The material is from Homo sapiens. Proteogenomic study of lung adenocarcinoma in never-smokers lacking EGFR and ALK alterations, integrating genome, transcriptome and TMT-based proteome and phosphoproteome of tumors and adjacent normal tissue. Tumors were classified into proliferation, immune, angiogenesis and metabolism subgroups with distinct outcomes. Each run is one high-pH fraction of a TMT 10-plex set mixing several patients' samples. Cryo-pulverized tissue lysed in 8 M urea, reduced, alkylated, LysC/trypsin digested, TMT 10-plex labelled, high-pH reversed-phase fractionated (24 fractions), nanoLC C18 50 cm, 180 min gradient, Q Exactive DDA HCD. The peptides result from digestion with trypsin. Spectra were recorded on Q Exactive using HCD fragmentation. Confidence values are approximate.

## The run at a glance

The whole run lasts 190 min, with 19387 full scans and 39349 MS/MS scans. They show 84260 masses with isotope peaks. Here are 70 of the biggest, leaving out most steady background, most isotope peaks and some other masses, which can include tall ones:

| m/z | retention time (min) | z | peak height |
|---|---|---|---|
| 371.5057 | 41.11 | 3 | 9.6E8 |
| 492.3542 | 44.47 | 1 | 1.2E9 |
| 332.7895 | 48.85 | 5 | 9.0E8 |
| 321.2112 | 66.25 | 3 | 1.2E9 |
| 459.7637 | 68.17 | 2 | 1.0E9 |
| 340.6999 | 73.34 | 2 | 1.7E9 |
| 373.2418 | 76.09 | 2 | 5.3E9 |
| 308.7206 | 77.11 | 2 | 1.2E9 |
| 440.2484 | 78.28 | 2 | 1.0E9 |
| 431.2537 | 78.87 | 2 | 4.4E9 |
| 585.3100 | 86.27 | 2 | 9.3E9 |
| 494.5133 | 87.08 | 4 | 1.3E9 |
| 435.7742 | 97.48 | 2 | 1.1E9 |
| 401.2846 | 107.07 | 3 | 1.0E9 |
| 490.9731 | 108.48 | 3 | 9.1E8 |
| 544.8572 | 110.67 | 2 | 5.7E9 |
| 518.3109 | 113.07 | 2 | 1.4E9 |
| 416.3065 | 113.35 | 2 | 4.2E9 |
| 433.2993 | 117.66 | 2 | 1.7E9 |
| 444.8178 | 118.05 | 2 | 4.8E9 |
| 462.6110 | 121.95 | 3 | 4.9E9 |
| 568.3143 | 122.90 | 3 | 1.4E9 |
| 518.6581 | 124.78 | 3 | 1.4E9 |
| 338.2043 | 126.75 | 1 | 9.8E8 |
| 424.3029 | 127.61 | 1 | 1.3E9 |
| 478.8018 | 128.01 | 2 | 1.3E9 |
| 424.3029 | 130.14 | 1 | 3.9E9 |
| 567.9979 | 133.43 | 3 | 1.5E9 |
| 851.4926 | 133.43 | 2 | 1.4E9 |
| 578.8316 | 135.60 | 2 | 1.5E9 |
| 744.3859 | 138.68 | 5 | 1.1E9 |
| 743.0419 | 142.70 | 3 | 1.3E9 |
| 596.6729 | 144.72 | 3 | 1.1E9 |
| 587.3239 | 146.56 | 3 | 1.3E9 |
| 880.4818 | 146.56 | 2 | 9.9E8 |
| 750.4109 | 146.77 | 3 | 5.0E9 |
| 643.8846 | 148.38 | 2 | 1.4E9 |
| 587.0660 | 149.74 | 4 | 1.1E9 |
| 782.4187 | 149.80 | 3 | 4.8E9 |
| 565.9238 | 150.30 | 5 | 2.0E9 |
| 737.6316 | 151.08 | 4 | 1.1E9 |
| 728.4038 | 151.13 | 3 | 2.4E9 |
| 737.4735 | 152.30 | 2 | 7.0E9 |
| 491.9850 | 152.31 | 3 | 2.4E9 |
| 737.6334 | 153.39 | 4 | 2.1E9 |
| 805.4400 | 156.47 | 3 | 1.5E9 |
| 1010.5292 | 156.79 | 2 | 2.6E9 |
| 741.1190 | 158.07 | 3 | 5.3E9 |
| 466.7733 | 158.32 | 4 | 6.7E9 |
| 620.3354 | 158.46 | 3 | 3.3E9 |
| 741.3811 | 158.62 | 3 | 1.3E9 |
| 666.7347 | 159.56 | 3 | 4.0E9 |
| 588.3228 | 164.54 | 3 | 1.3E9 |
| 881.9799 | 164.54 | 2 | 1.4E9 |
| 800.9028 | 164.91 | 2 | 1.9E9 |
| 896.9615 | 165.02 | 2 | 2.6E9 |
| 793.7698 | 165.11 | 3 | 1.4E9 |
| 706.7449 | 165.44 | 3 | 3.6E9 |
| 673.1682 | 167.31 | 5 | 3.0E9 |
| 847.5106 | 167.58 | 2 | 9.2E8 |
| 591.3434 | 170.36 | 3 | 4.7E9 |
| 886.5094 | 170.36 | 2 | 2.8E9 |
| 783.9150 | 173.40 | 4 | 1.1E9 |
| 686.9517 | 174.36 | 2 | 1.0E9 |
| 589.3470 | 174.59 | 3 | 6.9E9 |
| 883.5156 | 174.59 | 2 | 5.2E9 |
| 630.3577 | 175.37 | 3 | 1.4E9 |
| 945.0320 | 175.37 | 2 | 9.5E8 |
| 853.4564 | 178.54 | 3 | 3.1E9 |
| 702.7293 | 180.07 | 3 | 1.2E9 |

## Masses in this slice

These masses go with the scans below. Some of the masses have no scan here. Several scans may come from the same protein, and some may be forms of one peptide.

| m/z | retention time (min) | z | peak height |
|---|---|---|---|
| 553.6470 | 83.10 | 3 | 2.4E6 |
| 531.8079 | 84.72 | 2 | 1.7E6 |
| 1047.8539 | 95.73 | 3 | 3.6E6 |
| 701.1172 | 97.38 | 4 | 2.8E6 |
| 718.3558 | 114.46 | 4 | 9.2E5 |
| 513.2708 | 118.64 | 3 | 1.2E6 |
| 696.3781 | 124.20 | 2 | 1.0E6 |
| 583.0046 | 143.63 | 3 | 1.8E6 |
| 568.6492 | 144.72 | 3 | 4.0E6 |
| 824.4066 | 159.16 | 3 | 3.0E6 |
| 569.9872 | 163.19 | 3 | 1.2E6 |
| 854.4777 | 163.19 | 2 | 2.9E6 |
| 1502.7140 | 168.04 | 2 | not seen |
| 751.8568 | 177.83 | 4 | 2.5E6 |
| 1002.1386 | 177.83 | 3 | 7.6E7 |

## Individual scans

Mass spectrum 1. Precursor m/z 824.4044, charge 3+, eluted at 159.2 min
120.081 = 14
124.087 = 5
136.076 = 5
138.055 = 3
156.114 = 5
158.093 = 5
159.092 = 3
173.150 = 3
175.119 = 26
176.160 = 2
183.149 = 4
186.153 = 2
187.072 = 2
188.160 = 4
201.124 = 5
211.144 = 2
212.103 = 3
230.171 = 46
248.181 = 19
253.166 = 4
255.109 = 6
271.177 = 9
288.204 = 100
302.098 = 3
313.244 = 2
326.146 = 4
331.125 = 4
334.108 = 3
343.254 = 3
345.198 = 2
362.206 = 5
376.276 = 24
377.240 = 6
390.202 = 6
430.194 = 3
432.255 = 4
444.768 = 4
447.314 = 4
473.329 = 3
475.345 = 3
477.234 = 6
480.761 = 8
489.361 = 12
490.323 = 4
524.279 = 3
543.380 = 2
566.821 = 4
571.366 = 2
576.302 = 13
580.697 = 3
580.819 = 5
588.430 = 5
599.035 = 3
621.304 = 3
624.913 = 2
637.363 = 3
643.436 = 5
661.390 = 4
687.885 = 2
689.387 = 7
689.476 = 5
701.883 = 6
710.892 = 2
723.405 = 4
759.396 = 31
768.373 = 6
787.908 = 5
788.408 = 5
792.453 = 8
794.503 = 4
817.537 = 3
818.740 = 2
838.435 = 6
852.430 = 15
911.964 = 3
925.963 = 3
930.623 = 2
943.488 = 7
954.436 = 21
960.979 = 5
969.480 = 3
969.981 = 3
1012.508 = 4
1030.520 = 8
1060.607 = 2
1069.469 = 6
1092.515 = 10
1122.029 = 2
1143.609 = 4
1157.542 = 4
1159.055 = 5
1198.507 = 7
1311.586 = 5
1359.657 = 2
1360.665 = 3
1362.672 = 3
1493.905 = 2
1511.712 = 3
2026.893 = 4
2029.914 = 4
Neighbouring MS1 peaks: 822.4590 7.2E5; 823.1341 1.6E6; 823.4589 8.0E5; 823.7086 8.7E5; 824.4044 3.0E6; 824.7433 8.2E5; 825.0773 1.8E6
Match: [TMT6plex]-C[Carbamidomethyl]SVIRDSLLQ[Deamidated]DGEFSMDLR
Probability: 99%
Source protein: Profilin-1 (PFN1, P07737)
Peak identities: {"288.204": "y2", "230.171": "intact tag", "759.396": "b11²⁺", "175.119": "y1", "954.436": "y8", "852.430": "b13²⁺", "120.081": "immonium F", "576.302": "b3", "1092.515": "b17²⁺", "271.177": "y2-NH3", "480.761": "b6²⁺", "1030.520": "b7-NH3", "689.387": "b4", "1198.507": "y10", "943.488": "b6-NH3", "768.373": "y6", "701.883": "b10²⁺", "390.202": "b1", "1069.469": "y9", "477.234": "b2", "158.093": "y1-NH3", "201.124": "int. SL", "788.408": "b12²⁺ M+1", "580.819": "b8²⁺", "362.206": "a1", "787.908": "b12²⁺", "1311.586": "y11", "1143.609": "b8-NH3", "661.390": "a4", "969.981": "b15²⁺ M+1", "524.279": "b7²⁺", "621.304": "y5", "637.363": "b9²⁺", "302.098": "int. Q[Deamidated]DG", "334.108": "int. SMD", "925.963": "b14²⁺", "1511.712": "y13", "969.480": "b15²⁺", "818.740": "prec-NH3³⁺", "187.072": "int. GE"}

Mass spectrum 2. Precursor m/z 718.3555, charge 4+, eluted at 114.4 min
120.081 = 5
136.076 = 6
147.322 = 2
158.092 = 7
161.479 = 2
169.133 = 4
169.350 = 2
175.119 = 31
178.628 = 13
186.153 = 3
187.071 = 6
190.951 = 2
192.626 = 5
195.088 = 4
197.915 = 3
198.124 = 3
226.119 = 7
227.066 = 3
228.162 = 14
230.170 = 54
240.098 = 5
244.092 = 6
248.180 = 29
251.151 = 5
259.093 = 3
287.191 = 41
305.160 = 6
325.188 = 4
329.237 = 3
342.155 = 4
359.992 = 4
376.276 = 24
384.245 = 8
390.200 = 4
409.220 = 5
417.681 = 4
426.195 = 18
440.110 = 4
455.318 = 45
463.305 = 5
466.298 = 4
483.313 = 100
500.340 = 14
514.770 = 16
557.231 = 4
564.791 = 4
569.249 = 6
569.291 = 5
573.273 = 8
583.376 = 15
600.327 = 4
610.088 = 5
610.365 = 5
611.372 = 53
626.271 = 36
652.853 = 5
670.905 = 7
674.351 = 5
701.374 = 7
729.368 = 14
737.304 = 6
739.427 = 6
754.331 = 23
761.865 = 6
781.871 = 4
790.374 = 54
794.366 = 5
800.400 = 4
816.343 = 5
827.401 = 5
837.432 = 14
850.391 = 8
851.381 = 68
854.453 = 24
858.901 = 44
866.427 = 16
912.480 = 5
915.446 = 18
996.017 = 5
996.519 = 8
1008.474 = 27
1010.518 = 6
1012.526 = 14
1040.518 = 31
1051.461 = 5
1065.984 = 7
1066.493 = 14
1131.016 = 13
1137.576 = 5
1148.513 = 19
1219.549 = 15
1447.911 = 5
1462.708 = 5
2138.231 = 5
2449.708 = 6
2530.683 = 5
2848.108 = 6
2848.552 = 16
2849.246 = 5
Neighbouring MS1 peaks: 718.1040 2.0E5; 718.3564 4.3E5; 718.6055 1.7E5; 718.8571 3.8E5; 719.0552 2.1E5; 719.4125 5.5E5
Match: [TMT6plex]-GPVQQDGELHGFRAPAEPQGC[Carbamidomethyl]SFR selected as M+1
Probability: 99%
Source protein: Centrosomal protein of 170 kDa protein B (CEP170B, Q9Y4F5)
Peak identities: {"483.313": "b3", "851.381": "y7", "790.374": "y14²⁺", "230.170": "intact tag", "611.372": "b4", "455.318": "a3", "858.901": "y15²⁺", "287.191": "b1", "626.271": "y5", "175.119": "y1", "1040.518": "b8", "1008.474": "y18²⁺", "854.453": "b6", "754.331": "y6", "1148.513": "y10", "426.195": "y7²⁺", "915.446": "y16²⁺", "1219.549": "y11", "583.376": "a4", "1066.493": "y19²⁺ M+1", "1012.526": "a8", "837.432": "b6-NH3", "384.245": "b2", "850.391": "y15-NH3²⁺", "1065.984": "y19²⁺", "226.119": "int. PQ", "158.092": "y1-NH3", "739.427": "b5", "569.249": "y4", "737.304": "y6-NH3", "244.092": "int. QD", "305.160": "y2-NH3", "761.865": "y13²⁺", "187.071": "int. GE", "1051.461": "y9", "674.351": "b11²⁺", "251.151": "int. LH", "120.081": "immonium F", "409.220": "y3", "325.188": "int. PVQ", "417.681": "y7-NH3²⁺", "342.155": "int. HGF", "195.088": "int. HG", "198.124": "int. PQ-CO"}

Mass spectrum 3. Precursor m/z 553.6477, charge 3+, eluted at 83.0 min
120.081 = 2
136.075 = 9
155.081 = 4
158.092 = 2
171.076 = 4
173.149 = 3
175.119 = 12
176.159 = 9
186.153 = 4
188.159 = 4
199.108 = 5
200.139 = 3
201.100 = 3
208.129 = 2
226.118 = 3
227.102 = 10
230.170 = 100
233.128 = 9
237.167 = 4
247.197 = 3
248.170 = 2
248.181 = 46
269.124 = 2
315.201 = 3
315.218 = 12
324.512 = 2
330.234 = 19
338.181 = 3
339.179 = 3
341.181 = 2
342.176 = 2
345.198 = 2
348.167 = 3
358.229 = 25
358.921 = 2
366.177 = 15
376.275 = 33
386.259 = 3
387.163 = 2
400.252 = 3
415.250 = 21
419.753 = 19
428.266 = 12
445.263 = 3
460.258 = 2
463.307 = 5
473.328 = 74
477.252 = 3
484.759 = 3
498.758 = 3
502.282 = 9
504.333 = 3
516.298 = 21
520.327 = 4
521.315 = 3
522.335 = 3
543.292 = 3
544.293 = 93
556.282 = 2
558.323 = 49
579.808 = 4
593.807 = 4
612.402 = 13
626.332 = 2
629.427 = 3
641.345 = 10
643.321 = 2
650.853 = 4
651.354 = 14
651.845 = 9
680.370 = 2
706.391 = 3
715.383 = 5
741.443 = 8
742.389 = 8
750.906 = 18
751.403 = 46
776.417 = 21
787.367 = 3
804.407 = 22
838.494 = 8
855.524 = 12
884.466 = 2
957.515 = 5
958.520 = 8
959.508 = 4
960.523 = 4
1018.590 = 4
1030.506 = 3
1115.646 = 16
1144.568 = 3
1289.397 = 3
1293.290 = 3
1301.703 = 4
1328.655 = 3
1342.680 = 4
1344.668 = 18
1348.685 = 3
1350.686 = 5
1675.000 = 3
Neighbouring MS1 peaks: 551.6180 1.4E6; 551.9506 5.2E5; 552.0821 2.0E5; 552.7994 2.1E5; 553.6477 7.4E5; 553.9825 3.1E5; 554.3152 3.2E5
Match: [TMT6plex]-QGEPYPERPK[TMT6plex]
Probability: 99%
Source protein: Centrosomal protein of 170 kDa protein B (CEP170B, Q9Y4F5)
Peak identities: {"230.170": "intact tag", "544.293": "b3", "473.328": "y2", "558.323": "y7²⁺", "376.275": "y1", "358.229": "b1", "804.407": "b5", "415.250": "b2", "516.298": "a3", "776.417": "a5", "419.753": "y5-NH3²⁺", "330.234": "a1", "1115.646": "y7", "651.354": "y9²⁺", "612.402": "y3-NH3", "315.218": "y3²⁺", "855.524": "y5", "428.266": "y5²⁺", "641.345": "b4", "227.102": "int. EP", "136.075": "immonium Y", "838.494": "y5-NH3", "741.443": "y4-NH3", "199.108": "int. EP-CO", "1301.703": "y9", "237.167": "y2²⁺", "593.807": "b8²⁺", "1018.590": "y6", "1030.506": "b7", "629.427": "y3", "643.321": "int. PYPER"}

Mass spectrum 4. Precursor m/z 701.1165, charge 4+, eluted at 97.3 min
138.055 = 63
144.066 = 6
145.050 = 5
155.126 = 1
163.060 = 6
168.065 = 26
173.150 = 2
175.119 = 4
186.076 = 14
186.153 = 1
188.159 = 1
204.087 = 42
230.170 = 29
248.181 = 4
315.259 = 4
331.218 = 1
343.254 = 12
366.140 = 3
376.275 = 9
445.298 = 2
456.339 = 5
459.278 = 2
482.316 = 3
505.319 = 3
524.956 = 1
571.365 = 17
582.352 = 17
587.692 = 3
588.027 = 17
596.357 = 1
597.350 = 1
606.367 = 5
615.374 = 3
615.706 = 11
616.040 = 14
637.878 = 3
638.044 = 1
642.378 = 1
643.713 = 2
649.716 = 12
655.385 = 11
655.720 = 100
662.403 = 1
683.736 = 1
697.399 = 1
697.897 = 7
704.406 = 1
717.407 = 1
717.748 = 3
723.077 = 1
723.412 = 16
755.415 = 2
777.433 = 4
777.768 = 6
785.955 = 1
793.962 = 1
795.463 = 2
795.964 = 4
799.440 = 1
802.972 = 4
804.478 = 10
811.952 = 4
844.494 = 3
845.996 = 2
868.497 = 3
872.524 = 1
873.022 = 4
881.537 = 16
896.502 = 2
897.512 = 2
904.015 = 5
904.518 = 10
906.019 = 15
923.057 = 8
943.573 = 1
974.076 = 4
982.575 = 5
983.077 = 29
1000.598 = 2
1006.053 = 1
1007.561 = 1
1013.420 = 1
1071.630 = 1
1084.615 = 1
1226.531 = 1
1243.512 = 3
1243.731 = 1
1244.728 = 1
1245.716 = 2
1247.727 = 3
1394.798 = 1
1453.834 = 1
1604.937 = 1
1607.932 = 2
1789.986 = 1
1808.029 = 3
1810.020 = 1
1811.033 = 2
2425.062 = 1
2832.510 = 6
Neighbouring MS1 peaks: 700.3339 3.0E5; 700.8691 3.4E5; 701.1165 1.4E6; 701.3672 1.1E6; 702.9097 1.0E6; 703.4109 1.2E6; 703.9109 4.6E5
Match: [TMT6plex]-LIDNN[Glycan:HexNAc2Hex3Fuc1]K[TMT6plex]TEK[TMT6plex] selected as M+1
Probability: 90%
Source protein: Prosaposin (PSAP, P07602)
Peak identities: {"655.720": "Y1³⁺", "138.055": "oxonium HexNAc fragment", "204.087": "oxonium HexNAc", "983.077": "Y1²⁺", "230.170": "intact tag", "168.065": "oxonium HexNAc-2H2O", "571.365": "b3", "588.027": "Y0³⁺", "881.537": "Y0²⁺", "723.412": "Y2³⁺", "186.076": "oxonium HexNAc-H2O", "343.254": "b1", "376.275": "y1", "777.768": "Y3³⁺ M+1", "144.066": "oxonium HexNAc fragment", "606.367": "y3", "456.339": "b2", "315.259": "a1", "777.433": "Y3³⁺", "505.319": "y2", "366.140": "oxonium HexHexNAc", "482.316": "y4²⁺", "704.406": "Y1+Fuc³⁺", "1084.615": "Y2²⁺", "596.357": "y6²⁺"}

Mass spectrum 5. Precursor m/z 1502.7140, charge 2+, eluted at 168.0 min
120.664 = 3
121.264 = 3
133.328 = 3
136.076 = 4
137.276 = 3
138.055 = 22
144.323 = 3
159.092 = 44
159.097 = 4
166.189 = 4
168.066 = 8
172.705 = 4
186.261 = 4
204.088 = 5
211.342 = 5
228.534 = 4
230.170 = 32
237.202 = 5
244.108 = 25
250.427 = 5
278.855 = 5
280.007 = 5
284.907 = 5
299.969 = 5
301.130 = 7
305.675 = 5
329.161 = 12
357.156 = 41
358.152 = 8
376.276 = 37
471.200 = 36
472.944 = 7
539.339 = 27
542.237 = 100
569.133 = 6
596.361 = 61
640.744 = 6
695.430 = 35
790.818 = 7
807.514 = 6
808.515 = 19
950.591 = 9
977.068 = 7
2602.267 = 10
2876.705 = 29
Match: [Acetyl]-AGWNAYIDNLM[Oxidation]ADGTC[Carbamidomethyl]QDAAIVGYK[TMT6plex]
Probability: 90%
Source protein: Profilin-1 (PFN1, P07737)
Peak identities: {"542.237": "b5", "596.361": "y3", "159.092": "immonium W", "357.156": "b3", "376.276": "y1", "471.200": "b4", "695.430": "y4", "230.170": "intact tag", "539.339": "y2", "244.108": "int. GW", "808.515": "y5", "329.161": "a3", "950.591": "y7", "358.152": "int. GWN", "301.130": "int. WN", "136.076": "immonium Y"}

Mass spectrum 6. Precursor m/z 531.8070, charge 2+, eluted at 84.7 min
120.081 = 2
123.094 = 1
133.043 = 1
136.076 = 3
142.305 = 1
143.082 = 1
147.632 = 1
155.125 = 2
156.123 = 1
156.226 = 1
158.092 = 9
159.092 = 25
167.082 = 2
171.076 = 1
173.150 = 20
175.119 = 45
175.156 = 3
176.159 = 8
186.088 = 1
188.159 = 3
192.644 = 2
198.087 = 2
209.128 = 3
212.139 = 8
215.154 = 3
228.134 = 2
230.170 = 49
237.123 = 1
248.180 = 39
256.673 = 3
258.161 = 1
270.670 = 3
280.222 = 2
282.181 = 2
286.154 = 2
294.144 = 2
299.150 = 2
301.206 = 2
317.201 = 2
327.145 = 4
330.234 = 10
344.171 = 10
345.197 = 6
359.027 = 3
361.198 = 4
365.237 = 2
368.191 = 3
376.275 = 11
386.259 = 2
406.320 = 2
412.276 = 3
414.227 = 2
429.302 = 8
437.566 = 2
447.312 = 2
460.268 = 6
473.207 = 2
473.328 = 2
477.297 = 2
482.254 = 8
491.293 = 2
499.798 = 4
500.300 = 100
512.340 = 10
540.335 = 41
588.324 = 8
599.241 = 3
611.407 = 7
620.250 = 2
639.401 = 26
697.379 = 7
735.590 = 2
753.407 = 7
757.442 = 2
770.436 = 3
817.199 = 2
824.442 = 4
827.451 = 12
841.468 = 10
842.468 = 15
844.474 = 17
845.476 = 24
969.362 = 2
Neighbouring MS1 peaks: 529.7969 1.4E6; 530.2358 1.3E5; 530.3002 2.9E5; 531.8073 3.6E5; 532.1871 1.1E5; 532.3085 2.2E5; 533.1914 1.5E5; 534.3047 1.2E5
Match: no peptide assigned

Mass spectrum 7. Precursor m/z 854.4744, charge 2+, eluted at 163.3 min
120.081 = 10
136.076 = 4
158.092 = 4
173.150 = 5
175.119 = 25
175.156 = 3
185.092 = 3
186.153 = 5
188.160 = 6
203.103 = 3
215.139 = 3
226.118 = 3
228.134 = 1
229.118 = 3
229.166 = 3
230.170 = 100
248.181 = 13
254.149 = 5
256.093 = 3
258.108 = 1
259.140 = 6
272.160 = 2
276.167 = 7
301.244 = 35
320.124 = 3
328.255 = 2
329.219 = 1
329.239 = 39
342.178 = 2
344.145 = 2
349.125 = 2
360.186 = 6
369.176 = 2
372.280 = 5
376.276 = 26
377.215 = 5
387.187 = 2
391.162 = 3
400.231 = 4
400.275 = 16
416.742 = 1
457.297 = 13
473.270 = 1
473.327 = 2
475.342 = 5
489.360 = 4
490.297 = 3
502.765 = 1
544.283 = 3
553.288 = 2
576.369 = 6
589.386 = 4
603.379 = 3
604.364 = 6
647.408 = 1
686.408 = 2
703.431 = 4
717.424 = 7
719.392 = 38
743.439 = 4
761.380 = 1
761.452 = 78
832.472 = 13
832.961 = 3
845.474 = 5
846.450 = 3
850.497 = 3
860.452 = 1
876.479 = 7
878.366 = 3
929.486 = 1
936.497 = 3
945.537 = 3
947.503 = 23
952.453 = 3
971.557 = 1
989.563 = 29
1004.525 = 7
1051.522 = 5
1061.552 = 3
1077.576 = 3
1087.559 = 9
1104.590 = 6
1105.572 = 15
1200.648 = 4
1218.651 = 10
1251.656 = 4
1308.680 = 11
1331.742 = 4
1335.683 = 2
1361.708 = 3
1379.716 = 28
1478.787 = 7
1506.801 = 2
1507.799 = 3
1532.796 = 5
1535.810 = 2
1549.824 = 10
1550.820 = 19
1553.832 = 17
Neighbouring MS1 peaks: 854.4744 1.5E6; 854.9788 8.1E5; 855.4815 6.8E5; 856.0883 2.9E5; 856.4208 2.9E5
Match: [TMT6plex]-VAGFDLDGTLITTR
Probability: 99%
Source protein: Bifunctional polynucleotide phosphatase/kinase (PNKP, Q96T60)
Peak identities: {"230.170": "intact tag", "761.452": "y7", "329.239": "b1", "719.392": "b5", "301.244": "a1", "989.563": "y9", "1379.716": "y13", "175.119": "y1", "947.503": "b7", "400.275": "b2", "1105.572": "b9", "457.297": "b3", "832.472": "b6", "1308.680": "y12", "120.081": "immonium F", "1218.651": "b10", "1087.559": "b9-H2O", "276.167": "y2", "876.479": "y8", "1004.525": "b8", "259.140": "y2-NH3", "1104.590": "y10", "604.364": "b4", "576.369": "a4", "360.186": "y3-NH3", "845.474": "prec-H2O²⁺", "377.215": "y3", "254.149": "int. GTL-H2O", "372.280": "a2", "1200.648": "b10-H2O", "158.092": "y1-NH3", "1251.656": "y11", "1331.742": "b11", "743.439": "y7-H2O", "1077.576": "a9", "1361.708": "y13-H2O", "391.162": "int. AGFD", "320.124": "int. GFD", "490.297": "y4", "203.103": "int. TT", "544.283": "y10-NH3²⁺", "603.379": "y5", "229.118": "int. DL", "215.139": "int. TL", "185.092": "int. TT-H2O", "272.160": "int. GTL", "387.187": "int. LDGT", "344.145": "int. DLD", "971.557": "y9-H2O", "929.486": "b7-H2O", "473.270": "y4-NH3"}

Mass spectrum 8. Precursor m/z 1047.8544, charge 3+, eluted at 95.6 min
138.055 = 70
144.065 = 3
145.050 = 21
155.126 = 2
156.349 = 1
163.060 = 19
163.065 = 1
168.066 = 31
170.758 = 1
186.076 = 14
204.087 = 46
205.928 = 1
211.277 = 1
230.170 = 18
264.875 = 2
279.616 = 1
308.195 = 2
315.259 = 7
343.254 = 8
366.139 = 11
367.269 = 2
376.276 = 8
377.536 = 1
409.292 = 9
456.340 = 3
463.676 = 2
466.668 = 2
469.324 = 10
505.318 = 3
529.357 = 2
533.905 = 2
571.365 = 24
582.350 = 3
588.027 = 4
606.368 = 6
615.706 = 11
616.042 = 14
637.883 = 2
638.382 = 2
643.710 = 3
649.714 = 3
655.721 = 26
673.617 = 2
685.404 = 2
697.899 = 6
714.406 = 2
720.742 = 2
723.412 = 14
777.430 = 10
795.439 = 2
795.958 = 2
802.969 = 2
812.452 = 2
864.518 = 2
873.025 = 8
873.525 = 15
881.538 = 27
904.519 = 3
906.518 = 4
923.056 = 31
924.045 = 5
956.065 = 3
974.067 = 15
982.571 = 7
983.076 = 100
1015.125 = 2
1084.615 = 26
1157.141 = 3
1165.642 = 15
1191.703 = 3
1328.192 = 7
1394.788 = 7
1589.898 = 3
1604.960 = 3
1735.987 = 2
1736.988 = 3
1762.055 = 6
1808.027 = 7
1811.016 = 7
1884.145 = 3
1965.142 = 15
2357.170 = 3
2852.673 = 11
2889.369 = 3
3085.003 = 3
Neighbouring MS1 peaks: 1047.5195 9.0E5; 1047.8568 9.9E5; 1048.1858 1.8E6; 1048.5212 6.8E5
Match: [TMT6plex]-LIDNN[Glycan:HexNAc2Hex6]K[TMT6plex]TEK[TMT6plex] selected as M+1
Probability: 90%
Source protein: Prosaposin (PSAP, P07602)
Peak identities: {"983.076": "Y1²⁺", "138.055": "oxonium HexNAc fragment", "204.087": "oxonium HexNAc", "168.066": "oxonium HexNAc-2H2O", "881.538": "Y0²⁺", "1084.615": "Y2²⁺", "655.721": "Y1³⁺", "571.365": "b3", "230.170": "intact tag", "1165.642": "Y3²⁺", "1965.142": "Y1", "723.412": "Y2³⁺", "186.076": "oxonium HexNAc-H2O", "366.139": "oxonium HexHexNAc", "777.430": "Y3³⁺", "376.276": "y1", "343.254": "b1", "315.259": "a1", "1762.055": "Y0", "606.368": "y3", "588.027": "Y0³⁺", "456.340": "b2", "505.318": "y2", "1191.703": "y6", "144.065": "oxonium HexNAc fragment", "685.404": "b4"}

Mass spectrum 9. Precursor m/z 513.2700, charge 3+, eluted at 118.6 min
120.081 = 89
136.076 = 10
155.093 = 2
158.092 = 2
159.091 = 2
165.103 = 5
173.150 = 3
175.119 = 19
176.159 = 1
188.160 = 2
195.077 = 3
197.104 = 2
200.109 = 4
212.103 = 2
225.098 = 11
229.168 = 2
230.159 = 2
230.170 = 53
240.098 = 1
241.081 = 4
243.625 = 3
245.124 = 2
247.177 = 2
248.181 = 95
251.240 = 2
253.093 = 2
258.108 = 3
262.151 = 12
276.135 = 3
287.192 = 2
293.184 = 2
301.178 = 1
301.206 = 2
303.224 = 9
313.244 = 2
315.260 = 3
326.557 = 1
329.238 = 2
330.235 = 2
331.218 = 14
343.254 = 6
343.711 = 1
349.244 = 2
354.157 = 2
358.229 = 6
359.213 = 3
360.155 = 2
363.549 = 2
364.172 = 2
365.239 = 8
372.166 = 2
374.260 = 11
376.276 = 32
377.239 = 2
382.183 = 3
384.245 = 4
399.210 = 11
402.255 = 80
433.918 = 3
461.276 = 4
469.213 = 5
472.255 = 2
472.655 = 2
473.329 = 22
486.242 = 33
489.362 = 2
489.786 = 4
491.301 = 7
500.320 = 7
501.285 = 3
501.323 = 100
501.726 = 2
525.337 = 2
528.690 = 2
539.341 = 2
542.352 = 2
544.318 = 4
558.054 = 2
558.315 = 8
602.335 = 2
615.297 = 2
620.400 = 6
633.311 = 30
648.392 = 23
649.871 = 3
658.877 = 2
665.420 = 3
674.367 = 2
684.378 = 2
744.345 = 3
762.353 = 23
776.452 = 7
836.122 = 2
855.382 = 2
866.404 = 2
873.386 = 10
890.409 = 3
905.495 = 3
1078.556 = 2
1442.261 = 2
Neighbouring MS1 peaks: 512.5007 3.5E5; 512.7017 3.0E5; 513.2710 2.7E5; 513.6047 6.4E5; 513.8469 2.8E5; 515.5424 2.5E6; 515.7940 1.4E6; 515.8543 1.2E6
Match: [TMT6plex]-TAVFQEFSHSR
Probability: 99%
Source protein: ATP-dependent DNA helicase DDX31 (DDX31, Q9H8H2)
Peak identities: {"501.323": "b3", "120.081": "immonium F", "402.255": "b2", "230.170": "intact tag", "486.242": "y4", "633.311": "y5", "648.392": "b4", "762.353": "y6", "473.329": "a3", "175.119": "y1", "331.218": "b1", "262.151": "y2", "399.210": "y3", "225.098": "int. SH", "374.260": "a2", "873.386": "y7-NH3", "303.224": "a1", "776.452": "b5", "620.400": "a4", "469.213": "y4-NH3", "384.245": "b2-H2O", "200.109": "y3²⁺", "890.409": "y7", "744.345": "y6-H2O", "258.108": "int. QE", "276.135": "int. FQ", "382.183": "y3-NH3", "243.625": "y4²⁺", "905.495": "b6", "197.104": "int. SH-CO", "372.166": "int. FSH", "245.124": "y2-NH3", "354.157": "int. FSH-H2O", "615.297": "y5-H2O", "158.092": "y1-NH3", "240.098": "int. QE-H2O"}

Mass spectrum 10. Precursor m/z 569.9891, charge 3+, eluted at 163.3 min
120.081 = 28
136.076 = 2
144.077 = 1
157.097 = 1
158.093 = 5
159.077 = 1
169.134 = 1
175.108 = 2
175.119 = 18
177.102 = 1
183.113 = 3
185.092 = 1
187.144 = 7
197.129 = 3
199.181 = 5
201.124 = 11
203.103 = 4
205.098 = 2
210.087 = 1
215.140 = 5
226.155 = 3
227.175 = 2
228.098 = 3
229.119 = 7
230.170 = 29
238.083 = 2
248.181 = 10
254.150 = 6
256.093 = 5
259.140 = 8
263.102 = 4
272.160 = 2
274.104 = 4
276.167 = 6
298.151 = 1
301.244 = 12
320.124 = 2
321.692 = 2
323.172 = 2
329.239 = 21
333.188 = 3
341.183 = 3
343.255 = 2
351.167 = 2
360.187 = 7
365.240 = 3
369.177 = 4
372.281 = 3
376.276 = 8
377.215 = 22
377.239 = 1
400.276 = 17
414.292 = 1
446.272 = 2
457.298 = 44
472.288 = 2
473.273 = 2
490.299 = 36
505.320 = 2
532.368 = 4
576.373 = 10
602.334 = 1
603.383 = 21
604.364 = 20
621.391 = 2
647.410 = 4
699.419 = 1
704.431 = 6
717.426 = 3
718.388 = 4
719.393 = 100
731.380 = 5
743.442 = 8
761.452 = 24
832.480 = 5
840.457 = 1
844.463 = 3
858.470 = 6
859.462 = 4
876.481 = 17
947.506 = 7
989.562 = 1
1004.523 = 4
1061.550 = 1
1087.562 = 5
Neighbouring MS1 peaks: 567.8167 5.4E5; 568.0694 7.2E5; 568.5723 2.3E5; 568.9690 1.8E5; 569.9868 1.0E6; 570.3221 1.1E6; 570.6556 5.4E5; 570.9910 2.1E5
The same neutral mass as scan 7, in a different charge state and at about the same time. Recurring here: scan 7's y1, y2, y3, y4, y5, y7, y8 and y9.
Match: [TMT6plex]-VAGFDLDGTLITTR
Probability: 99%
Source protein: Bifunctional polynucleotide phosphatase/kinase (PNKP, Q96T60)
Peak identities: {"719.393": "b5", "457.298": "b3", "490.299": "y4", "230.170": "intact tag", "120.081": "immonium F", "761.452": "y7", "377.215": "y3", "329.239": "b1", "603.383": "y5", "604.364": "b4", "175.119": "y1", "400.276": "b2", "876.481": "y8", "301.244": "a1", "201.124": "int. DL-CO", "576.373": "a4", "743.442": "y7-H2O", "259.140": "y2-NH3", "229.119": "int. DL", "360.187": "y3-NH3", "187.144": "int. TL-CO", "947.506": "b7", "704.431": "y6", "858.470": "y8-H2O", "276.167": "y2", "254.150": "int. GTL-H2O", "832.480": "b6", "215.140": "int. TL", "158.093": "y1-NH3", "1087.562": "b9-H2O", "256.093": "int. DGT-H2O", "199.181": "int. LI-CO", "1004.523": "b8", "263.102": "int. FD", "274.104": "int. DGT", "203.103": "int. TT", "197.129": "int. TL-H2O", "372.281": "a2", "473.273": "y4-NH3", "472.288": "y4-H2O", "175.108": "int. TT-CO", "272.160": "int. GTL", "205.098": "int. GF", "320.124": "int. GFD", "227.175": "int. LI", "159.077": "int. GT", "177.102": "int. GF-CO", "989.562": "y9", "185.092": "int. TT-H2O"}
Probably mixed in: [TMT6plex]-ESGVELFAIGVK[TMT6plex], 3+, precursor 569.67. Ions: y1 376.276, y3 532.368, b4 602.334, b5 731.380, b6 844.463

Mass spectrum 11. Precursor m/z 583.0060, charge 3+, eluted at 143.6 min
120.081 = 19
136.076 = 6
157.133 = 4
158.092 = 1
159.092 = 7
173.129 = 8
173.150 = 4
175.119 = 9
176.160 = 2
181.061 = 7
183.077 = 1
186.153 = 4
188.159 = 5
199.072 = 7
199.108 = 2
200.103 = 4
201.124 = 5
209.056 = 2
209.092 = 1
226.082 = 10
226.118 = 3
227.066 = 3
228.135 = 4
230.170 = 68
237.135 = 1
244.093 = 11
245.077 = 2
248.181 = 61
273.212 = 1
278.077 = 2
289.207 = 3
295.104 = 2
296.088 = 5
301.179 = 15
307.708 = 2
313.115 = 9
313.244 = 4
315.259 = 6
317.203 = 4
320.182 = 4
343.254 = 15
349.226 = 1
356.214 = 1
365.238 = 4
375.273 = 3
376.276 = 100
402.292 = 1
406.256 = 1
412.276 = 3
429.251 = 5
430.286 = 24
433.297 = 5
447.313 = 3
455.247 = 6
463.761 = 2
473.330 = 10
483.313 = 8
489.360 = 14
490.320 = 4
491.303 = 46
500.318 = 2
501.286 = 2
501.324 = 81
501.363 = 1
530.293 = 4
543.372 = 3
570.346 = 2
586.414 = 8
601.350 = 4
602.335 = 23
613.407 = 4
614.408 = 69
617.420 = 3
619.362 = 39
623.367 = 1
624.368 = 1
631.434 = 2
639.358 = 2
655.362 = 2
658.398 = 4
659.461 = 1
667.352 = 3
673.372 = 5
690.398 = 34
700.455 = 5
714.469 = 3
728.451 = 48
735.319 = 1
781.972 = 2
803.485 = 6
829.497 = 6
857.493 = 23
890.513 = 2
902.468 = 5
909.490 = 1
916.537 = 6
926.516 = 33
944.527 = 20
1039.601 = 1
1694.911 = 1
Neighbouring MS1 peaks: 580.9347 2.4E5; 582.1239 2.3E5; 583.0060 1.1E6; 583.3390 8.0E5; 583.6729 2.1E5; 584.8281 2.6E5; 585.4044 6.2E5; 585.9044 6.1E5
Match: [TMT6plex]-LSALNESLAQDK[TMT6plex]
Probability: 99%
Source protein: Rootletin (CROCC, Q5TZA2) (or a close relative)
Peak identities: {"376.276": "y1", "501.324": "b3", "614.408": "b4", "230.170": "intact tag", "728.451": "b5", "491.303": "y2", "619.362": "y3", "690.398": "y4", "926.516": "b7-H2O", "430.286": "b2", "602.335": "y3-NH3", "857.493": "b6", "944.527": "b7", "343.254": "b1", "301.179": "y3-H2O²⁺", "244.093": "int. NE", "473.330": "a3", "226.082": "int. NE-H2O", "586.414": "a4", "173.129": "int. SL-CO", "483.313": "b3-H2O", "803.485": "y5", "315.259": "a1", "829.497": "a6", "916.537": "a7", "673.372": "y4-NH3", "700.455": "a5", "201.124": "int. SL", "601.350": "y3-H2O", "228.135": "int. LN", "200.103": "int. AQ", "412.276": "b2-H2O", "890.513": "y6", "402.292": "a2", "1039.601": "b8-H2O"}

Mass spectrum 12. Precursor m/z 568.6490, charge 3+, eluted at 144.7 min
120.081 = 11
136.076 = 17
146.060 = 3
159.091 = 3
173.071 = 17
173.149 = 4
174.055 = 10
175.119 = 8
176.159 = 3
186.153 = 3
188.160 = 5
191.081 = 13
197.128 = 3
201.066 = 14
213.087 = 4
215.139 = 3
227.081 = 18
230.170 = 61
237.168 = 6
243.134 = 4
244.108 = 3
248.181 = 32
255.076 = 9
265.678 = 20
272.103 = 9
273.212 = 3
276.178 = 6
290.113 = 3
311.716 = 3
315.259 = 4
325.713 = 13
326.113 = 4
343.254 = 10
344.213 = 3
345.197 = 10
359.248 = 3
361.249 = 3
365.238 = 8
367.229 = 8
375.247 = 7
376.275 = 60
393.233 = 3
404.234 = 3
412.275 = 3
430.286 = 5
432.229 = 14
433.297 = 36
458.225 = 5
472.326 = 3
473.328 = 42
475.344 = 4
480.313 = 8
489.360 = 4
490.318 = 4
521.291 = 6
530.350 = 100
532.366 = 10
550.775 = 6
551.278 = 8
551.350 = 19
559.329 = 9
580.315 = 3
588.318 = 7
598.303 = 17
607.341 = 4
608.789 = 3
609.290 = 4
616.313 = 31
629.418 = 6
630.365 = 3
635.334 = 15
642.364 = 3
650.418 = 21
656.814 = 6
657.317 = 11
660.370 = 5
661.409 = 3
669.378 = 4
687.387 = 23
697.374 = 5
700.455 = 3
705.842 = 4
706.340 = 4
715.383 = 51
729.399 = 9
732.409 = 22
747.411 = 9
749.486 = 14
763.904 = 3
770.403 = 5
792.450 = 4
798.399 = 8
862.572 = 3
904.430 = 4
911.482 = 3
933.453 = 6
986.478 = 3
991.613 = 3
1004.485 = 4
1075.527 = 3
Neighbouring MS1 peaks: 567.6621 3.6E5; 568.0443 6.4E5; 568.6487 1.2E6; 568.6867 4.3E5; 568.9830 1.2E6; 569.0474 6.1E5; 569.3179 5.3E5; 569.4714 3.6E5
Match: [TMT6plex]-DSPSVW[Dioxidation]AAVPGK[TMT6plex]
Probability: 90%
Source protein: Profilin-1 (PFN1, P07737)
Peak identities: {"530.350": "y3", "230.170": "intact tag", "376.275": "y1", "715.383": "b5", "433.297": "y2", "616.313": "b4", "687.387": "a5", "265.678": "y3²⁺", "598.303": "b4-H2O", "432.229": "b2", "345.197": "b1", "588.318": "a4", "933.453": "b6", "629.418": "y4", "697.374": "b5-H2O", "1004.485": "b7", "700.455": "y5", "986.478": "b7-H2O", "1075.527": "b8", "404.234": "a2", "359.248": "y1-NH3", "159.091": "immonium W"}

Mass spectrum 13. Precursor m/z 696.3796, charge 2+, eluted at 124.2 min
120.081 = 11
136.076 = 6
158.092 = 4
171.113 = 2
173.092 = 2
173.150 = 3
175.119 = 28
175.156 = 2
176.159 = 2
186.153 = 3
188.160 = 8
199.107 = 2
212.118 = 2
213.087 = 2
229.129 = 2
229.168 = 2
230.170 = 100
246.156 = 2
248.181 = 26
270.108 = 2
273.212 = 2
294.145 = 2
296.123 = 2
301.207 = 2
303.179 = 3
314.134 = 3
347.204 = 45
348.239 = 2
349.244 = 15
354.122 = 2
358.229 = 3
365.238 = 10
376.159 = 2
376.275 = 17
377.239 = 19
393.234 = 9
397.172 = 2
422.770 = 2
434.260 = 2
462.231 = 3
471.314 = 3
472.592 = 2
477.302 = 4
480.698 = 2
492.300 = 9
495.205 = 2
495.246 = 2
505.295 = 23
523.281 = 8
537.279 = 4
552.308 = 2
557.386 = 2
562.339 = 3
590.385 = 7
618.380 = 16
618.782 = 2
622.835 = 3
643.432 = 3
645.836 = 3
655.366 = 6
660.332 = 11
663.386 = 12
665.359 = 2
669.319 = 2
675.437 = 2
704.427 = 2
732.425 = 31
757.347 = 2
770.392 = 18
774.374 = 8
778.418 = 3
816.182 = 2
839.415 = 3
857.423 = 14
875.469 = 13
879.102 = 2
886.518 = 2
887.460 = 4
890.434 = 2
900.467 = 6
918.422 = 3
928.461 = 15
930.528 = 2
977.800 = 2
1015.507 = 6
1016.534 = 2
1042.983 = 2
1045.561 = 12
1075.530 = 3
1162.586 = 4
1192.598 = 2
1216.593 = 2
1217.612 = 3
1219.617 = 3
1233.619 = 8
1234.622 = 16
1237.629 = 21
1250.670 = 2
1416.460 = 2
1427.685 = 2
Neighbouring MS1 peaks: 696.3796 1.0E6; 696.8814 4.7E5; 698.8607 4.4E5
Match: [TMT6plex]-FQLNPTDTAR
Probability: 99%
Source protein: Cytosolic iron-sulfur assembly component 3 (CIAO3, Q9H6Q4)
Peak identities: {"230.170": "intact tag", "347.204": "y3", "732.425": "b4", "175.119": "y1", "505.295": "b2", "377.239": "b1", "618.380": "b3", "349.244": "a1", "120.081": "immonium F", "660.332": "y6", "774.374": "y7", "590.385": "a3", "1015.507": "y9", "887.460": "y8", "477.302": "a2", "158.092": "y1-NH3", "314.134": "int. PTD", "462.231": "y4", "229.129": "y2-NH3", "704.427": "a4", "757.347": "y7-NH3", "246.156": "y2", "296.123": "int. PTD-H2O", "930.528": "b6"}

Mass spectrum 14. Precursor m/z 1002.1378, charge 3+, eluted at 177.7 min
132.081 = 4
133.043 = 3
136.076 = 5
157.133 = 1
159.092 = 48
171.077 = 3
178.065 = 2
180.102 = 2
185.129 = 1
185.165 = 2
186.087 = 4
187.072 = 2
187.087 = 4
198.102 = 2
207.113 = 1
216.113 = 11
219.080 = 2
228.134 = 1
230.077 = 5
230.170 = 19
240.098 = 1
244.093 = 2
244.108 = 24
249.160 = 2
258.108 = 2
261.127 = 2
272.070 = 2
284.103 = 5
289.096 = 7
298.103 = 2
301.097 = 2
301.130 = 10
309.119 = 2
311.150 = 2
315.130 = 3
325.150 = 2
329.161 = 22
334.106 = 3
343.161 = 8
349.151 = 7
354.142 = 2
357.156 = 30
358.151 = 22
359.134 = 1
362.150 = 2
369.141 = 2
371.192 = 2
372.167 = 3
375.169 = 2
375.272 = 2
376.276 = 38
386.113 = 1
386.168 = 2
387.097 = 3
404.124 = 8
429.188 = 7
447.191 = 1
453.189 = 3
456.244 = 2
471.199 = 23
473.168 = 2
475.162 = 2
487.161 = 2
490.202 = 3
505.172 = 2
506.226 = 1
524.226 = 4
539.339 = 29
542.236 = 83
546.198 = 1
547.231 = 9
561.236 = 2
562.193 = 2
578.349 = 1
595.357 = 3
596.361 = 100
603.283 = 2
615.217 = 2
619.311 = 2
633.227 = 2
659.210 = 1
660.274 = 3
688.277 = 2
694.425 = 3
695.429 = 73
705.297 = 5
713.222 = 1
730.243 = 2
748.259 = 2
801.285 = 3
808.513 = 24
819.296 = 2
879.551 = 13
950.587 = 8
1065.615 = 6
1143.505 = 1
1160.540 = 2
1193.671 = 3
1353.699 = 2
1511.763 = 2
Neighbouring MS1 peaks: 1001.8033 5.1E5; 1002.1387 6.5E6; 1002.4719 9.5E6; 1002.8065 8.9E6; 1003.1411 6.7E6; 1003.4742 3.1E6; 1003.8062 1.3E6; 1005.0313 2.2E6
The same neutral mass as scan 5, at another charge, but 10 min later. The peaks in common include scan 5's b4, b5, y1, y2, y3, y4, y5 and y7.
Match: [Acetyl]-AGWNAYIDNLM[Oxidation]ADGTC[Carbamidomethyl]QDAAIVGYK[TMT6plex]
Probability: 99%
Source protein: Profilin-1 (PFN1, P07737)
Peak identities: {"596.361": "y3", "542.236": "b5", "695.429": "y4", "159.092": "immonium W", "376.276": "y1", "357.156": "b3", "539.339": "y2", "808.513": "y5", "244.108": "int. GW", "471.199": "b4", "329.161": "a3", "358.151": "int. GWN", "230.170": "intact tag", "879.551": "y6", "216.113": "int. GW-CO", "301.130": "int. WN", "343.161": "int. IDN", "950.587": "y7", "404.124": "int. C[Carbamidomethyl]QD", "429.188": "int. GWNA", "289.096": "int. C[Carbamidomethyl]Q", "349.151": "int. NAY", "1065.615": "y8", "136.076": "immonium Y", "705.297": "b6", "230.077": "int. DN", "186.087": "int. NA", "524.226": "b5-H2O", "453.189": "b4-H2O", "334.106": "int. M[Oxidation]AD", "133.043": "immonium C(cam)", "315.130": "int. QDA", "171.077": "b2", "372.167": "int. WNA", "1193.671": "y9", "219.080": "int. M[Oxidation]A", "475.162": "int. C[Carbamidomethyl]QDA", "456.244": "int. IDNL", "244.093": "int. QD", "187.072": "int. AD", "1511.763": "y12", "258.108": "int. DAA", "1160.540": "b10", "1353.699": "y10", "375.169": "int. NLM[Oxidation]", "386.168": "int. QDAA", "261.127": "int. LM[Oxidation]", "688.277": "b6-NH3", "371.192": "int. DAAI", "505.172": "int. TC[Carbamidomethyl]QD", "506.226": "int. YIDN", "228.134": "int. NL", "447.191": "int. LM[Oxidation]AD", "157.133": "int. AI-CO", "185.129": "int. AI", "578.349": "y3-H2O", "1143.505": "b10-NH3"}

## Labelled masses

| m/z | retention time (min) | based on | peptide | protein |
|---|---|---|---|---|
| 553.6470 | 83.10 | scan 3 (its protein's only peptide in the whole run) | [TMT6plex]-QGEPYPERPK[TMT6plex] | CEP170B (rests on one peptide) |
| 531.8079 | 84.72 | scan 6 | no label | - |
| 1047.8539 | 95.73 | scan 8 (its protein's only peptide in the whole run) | [TMT6plex]-LIDNN[Glycan:HexNAc2Hex6]K[TMT6plex]TEK[TMT6plex] selected as M+1 | PSAP (rests on one peptide) |
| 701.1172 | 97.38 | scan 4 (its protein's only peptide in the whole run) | [TMT6plex]-LIDNN[Glycan:HexNAc2Hex3Fuc1]K[TMT6plex]TEK[TMT6plex] selected as M+1 | PSAP (rests on one peptide) |
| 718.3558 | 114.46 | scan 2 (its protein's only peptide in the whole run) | [TMT6plex]-GPVQQDGELHGFRAPAEPQGC[Carbamidomethyl]SFR selected as M+1 | CEP170B (rests on one peptide) |
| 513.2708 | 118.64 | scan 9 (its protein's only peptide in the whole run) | [TMT6plex]-TAVFQEFSHSR | DDX31 (rests on one peptide) |
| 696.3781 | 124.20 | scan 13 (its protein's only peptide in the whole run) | [TMT6plex]-FQLNPTDTAR | CIAO3 (rests on one peptide) |
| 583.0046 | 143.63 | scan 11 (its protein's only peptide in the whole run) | [TMT6plex]-LSALNESLAQDK[TMT6plex] | CROCC (or a close relative) (rests on one peptide) |
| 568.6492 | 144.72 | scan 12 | [TMT6plex]-DSPSVW[Dioxidation]AAVPGK[TMT6plex] | PFN1 |
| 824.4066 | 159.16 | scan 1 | [TMT6plex]-C[Carbamidomethyl]SVIRDSLLQ[Deamidated]DGEFSMDLR | PFN1 |
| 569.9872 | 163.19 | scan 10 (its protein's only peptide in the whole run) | [TMT6plex]-VAGFDLDGTLITTR | PNKP (rests on one peptide) |
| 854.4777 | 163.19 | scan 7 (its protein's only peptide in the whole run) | [TMT6plex]-VAGFDLDGTLITTR | PNKP (rests on one peptide) |
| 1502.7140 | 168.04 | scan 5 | [Acetyl]-AGWNAYIDNLM[Oxidation]ADGTC[Carbamidomethyl]QDAAIVGYK[TMT6plex] | PFN1 |
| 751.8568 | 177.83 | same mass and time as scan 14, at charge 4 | [Acetyl]-AGWNAYIDNLM[Oxidation]ADGTC[Carbamidomethyl]QDAAIVGYK[TMT6plex] | PFN1 |
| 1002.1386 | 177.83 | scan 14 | [Acetyl]-AGWNAYIDNLM[Oxidation]ADGTC[Carbamidomethyl]QDAAIVGYK[TMT6plex] | PFN1 |

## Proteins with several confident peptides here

- Scans 1, 5, 12 and 14: 3 peptides of Profilin-1 (PFN1, P07737). These scans cover residues 2-38 and 71-89 of its 140 residues.
- Scans 2 and 3: 2 peptides of Centrosomal protein of 170 kDa protein B (CEP170B, Q9Y4F5). These scans cover residues 187-220 of its 1589 residues.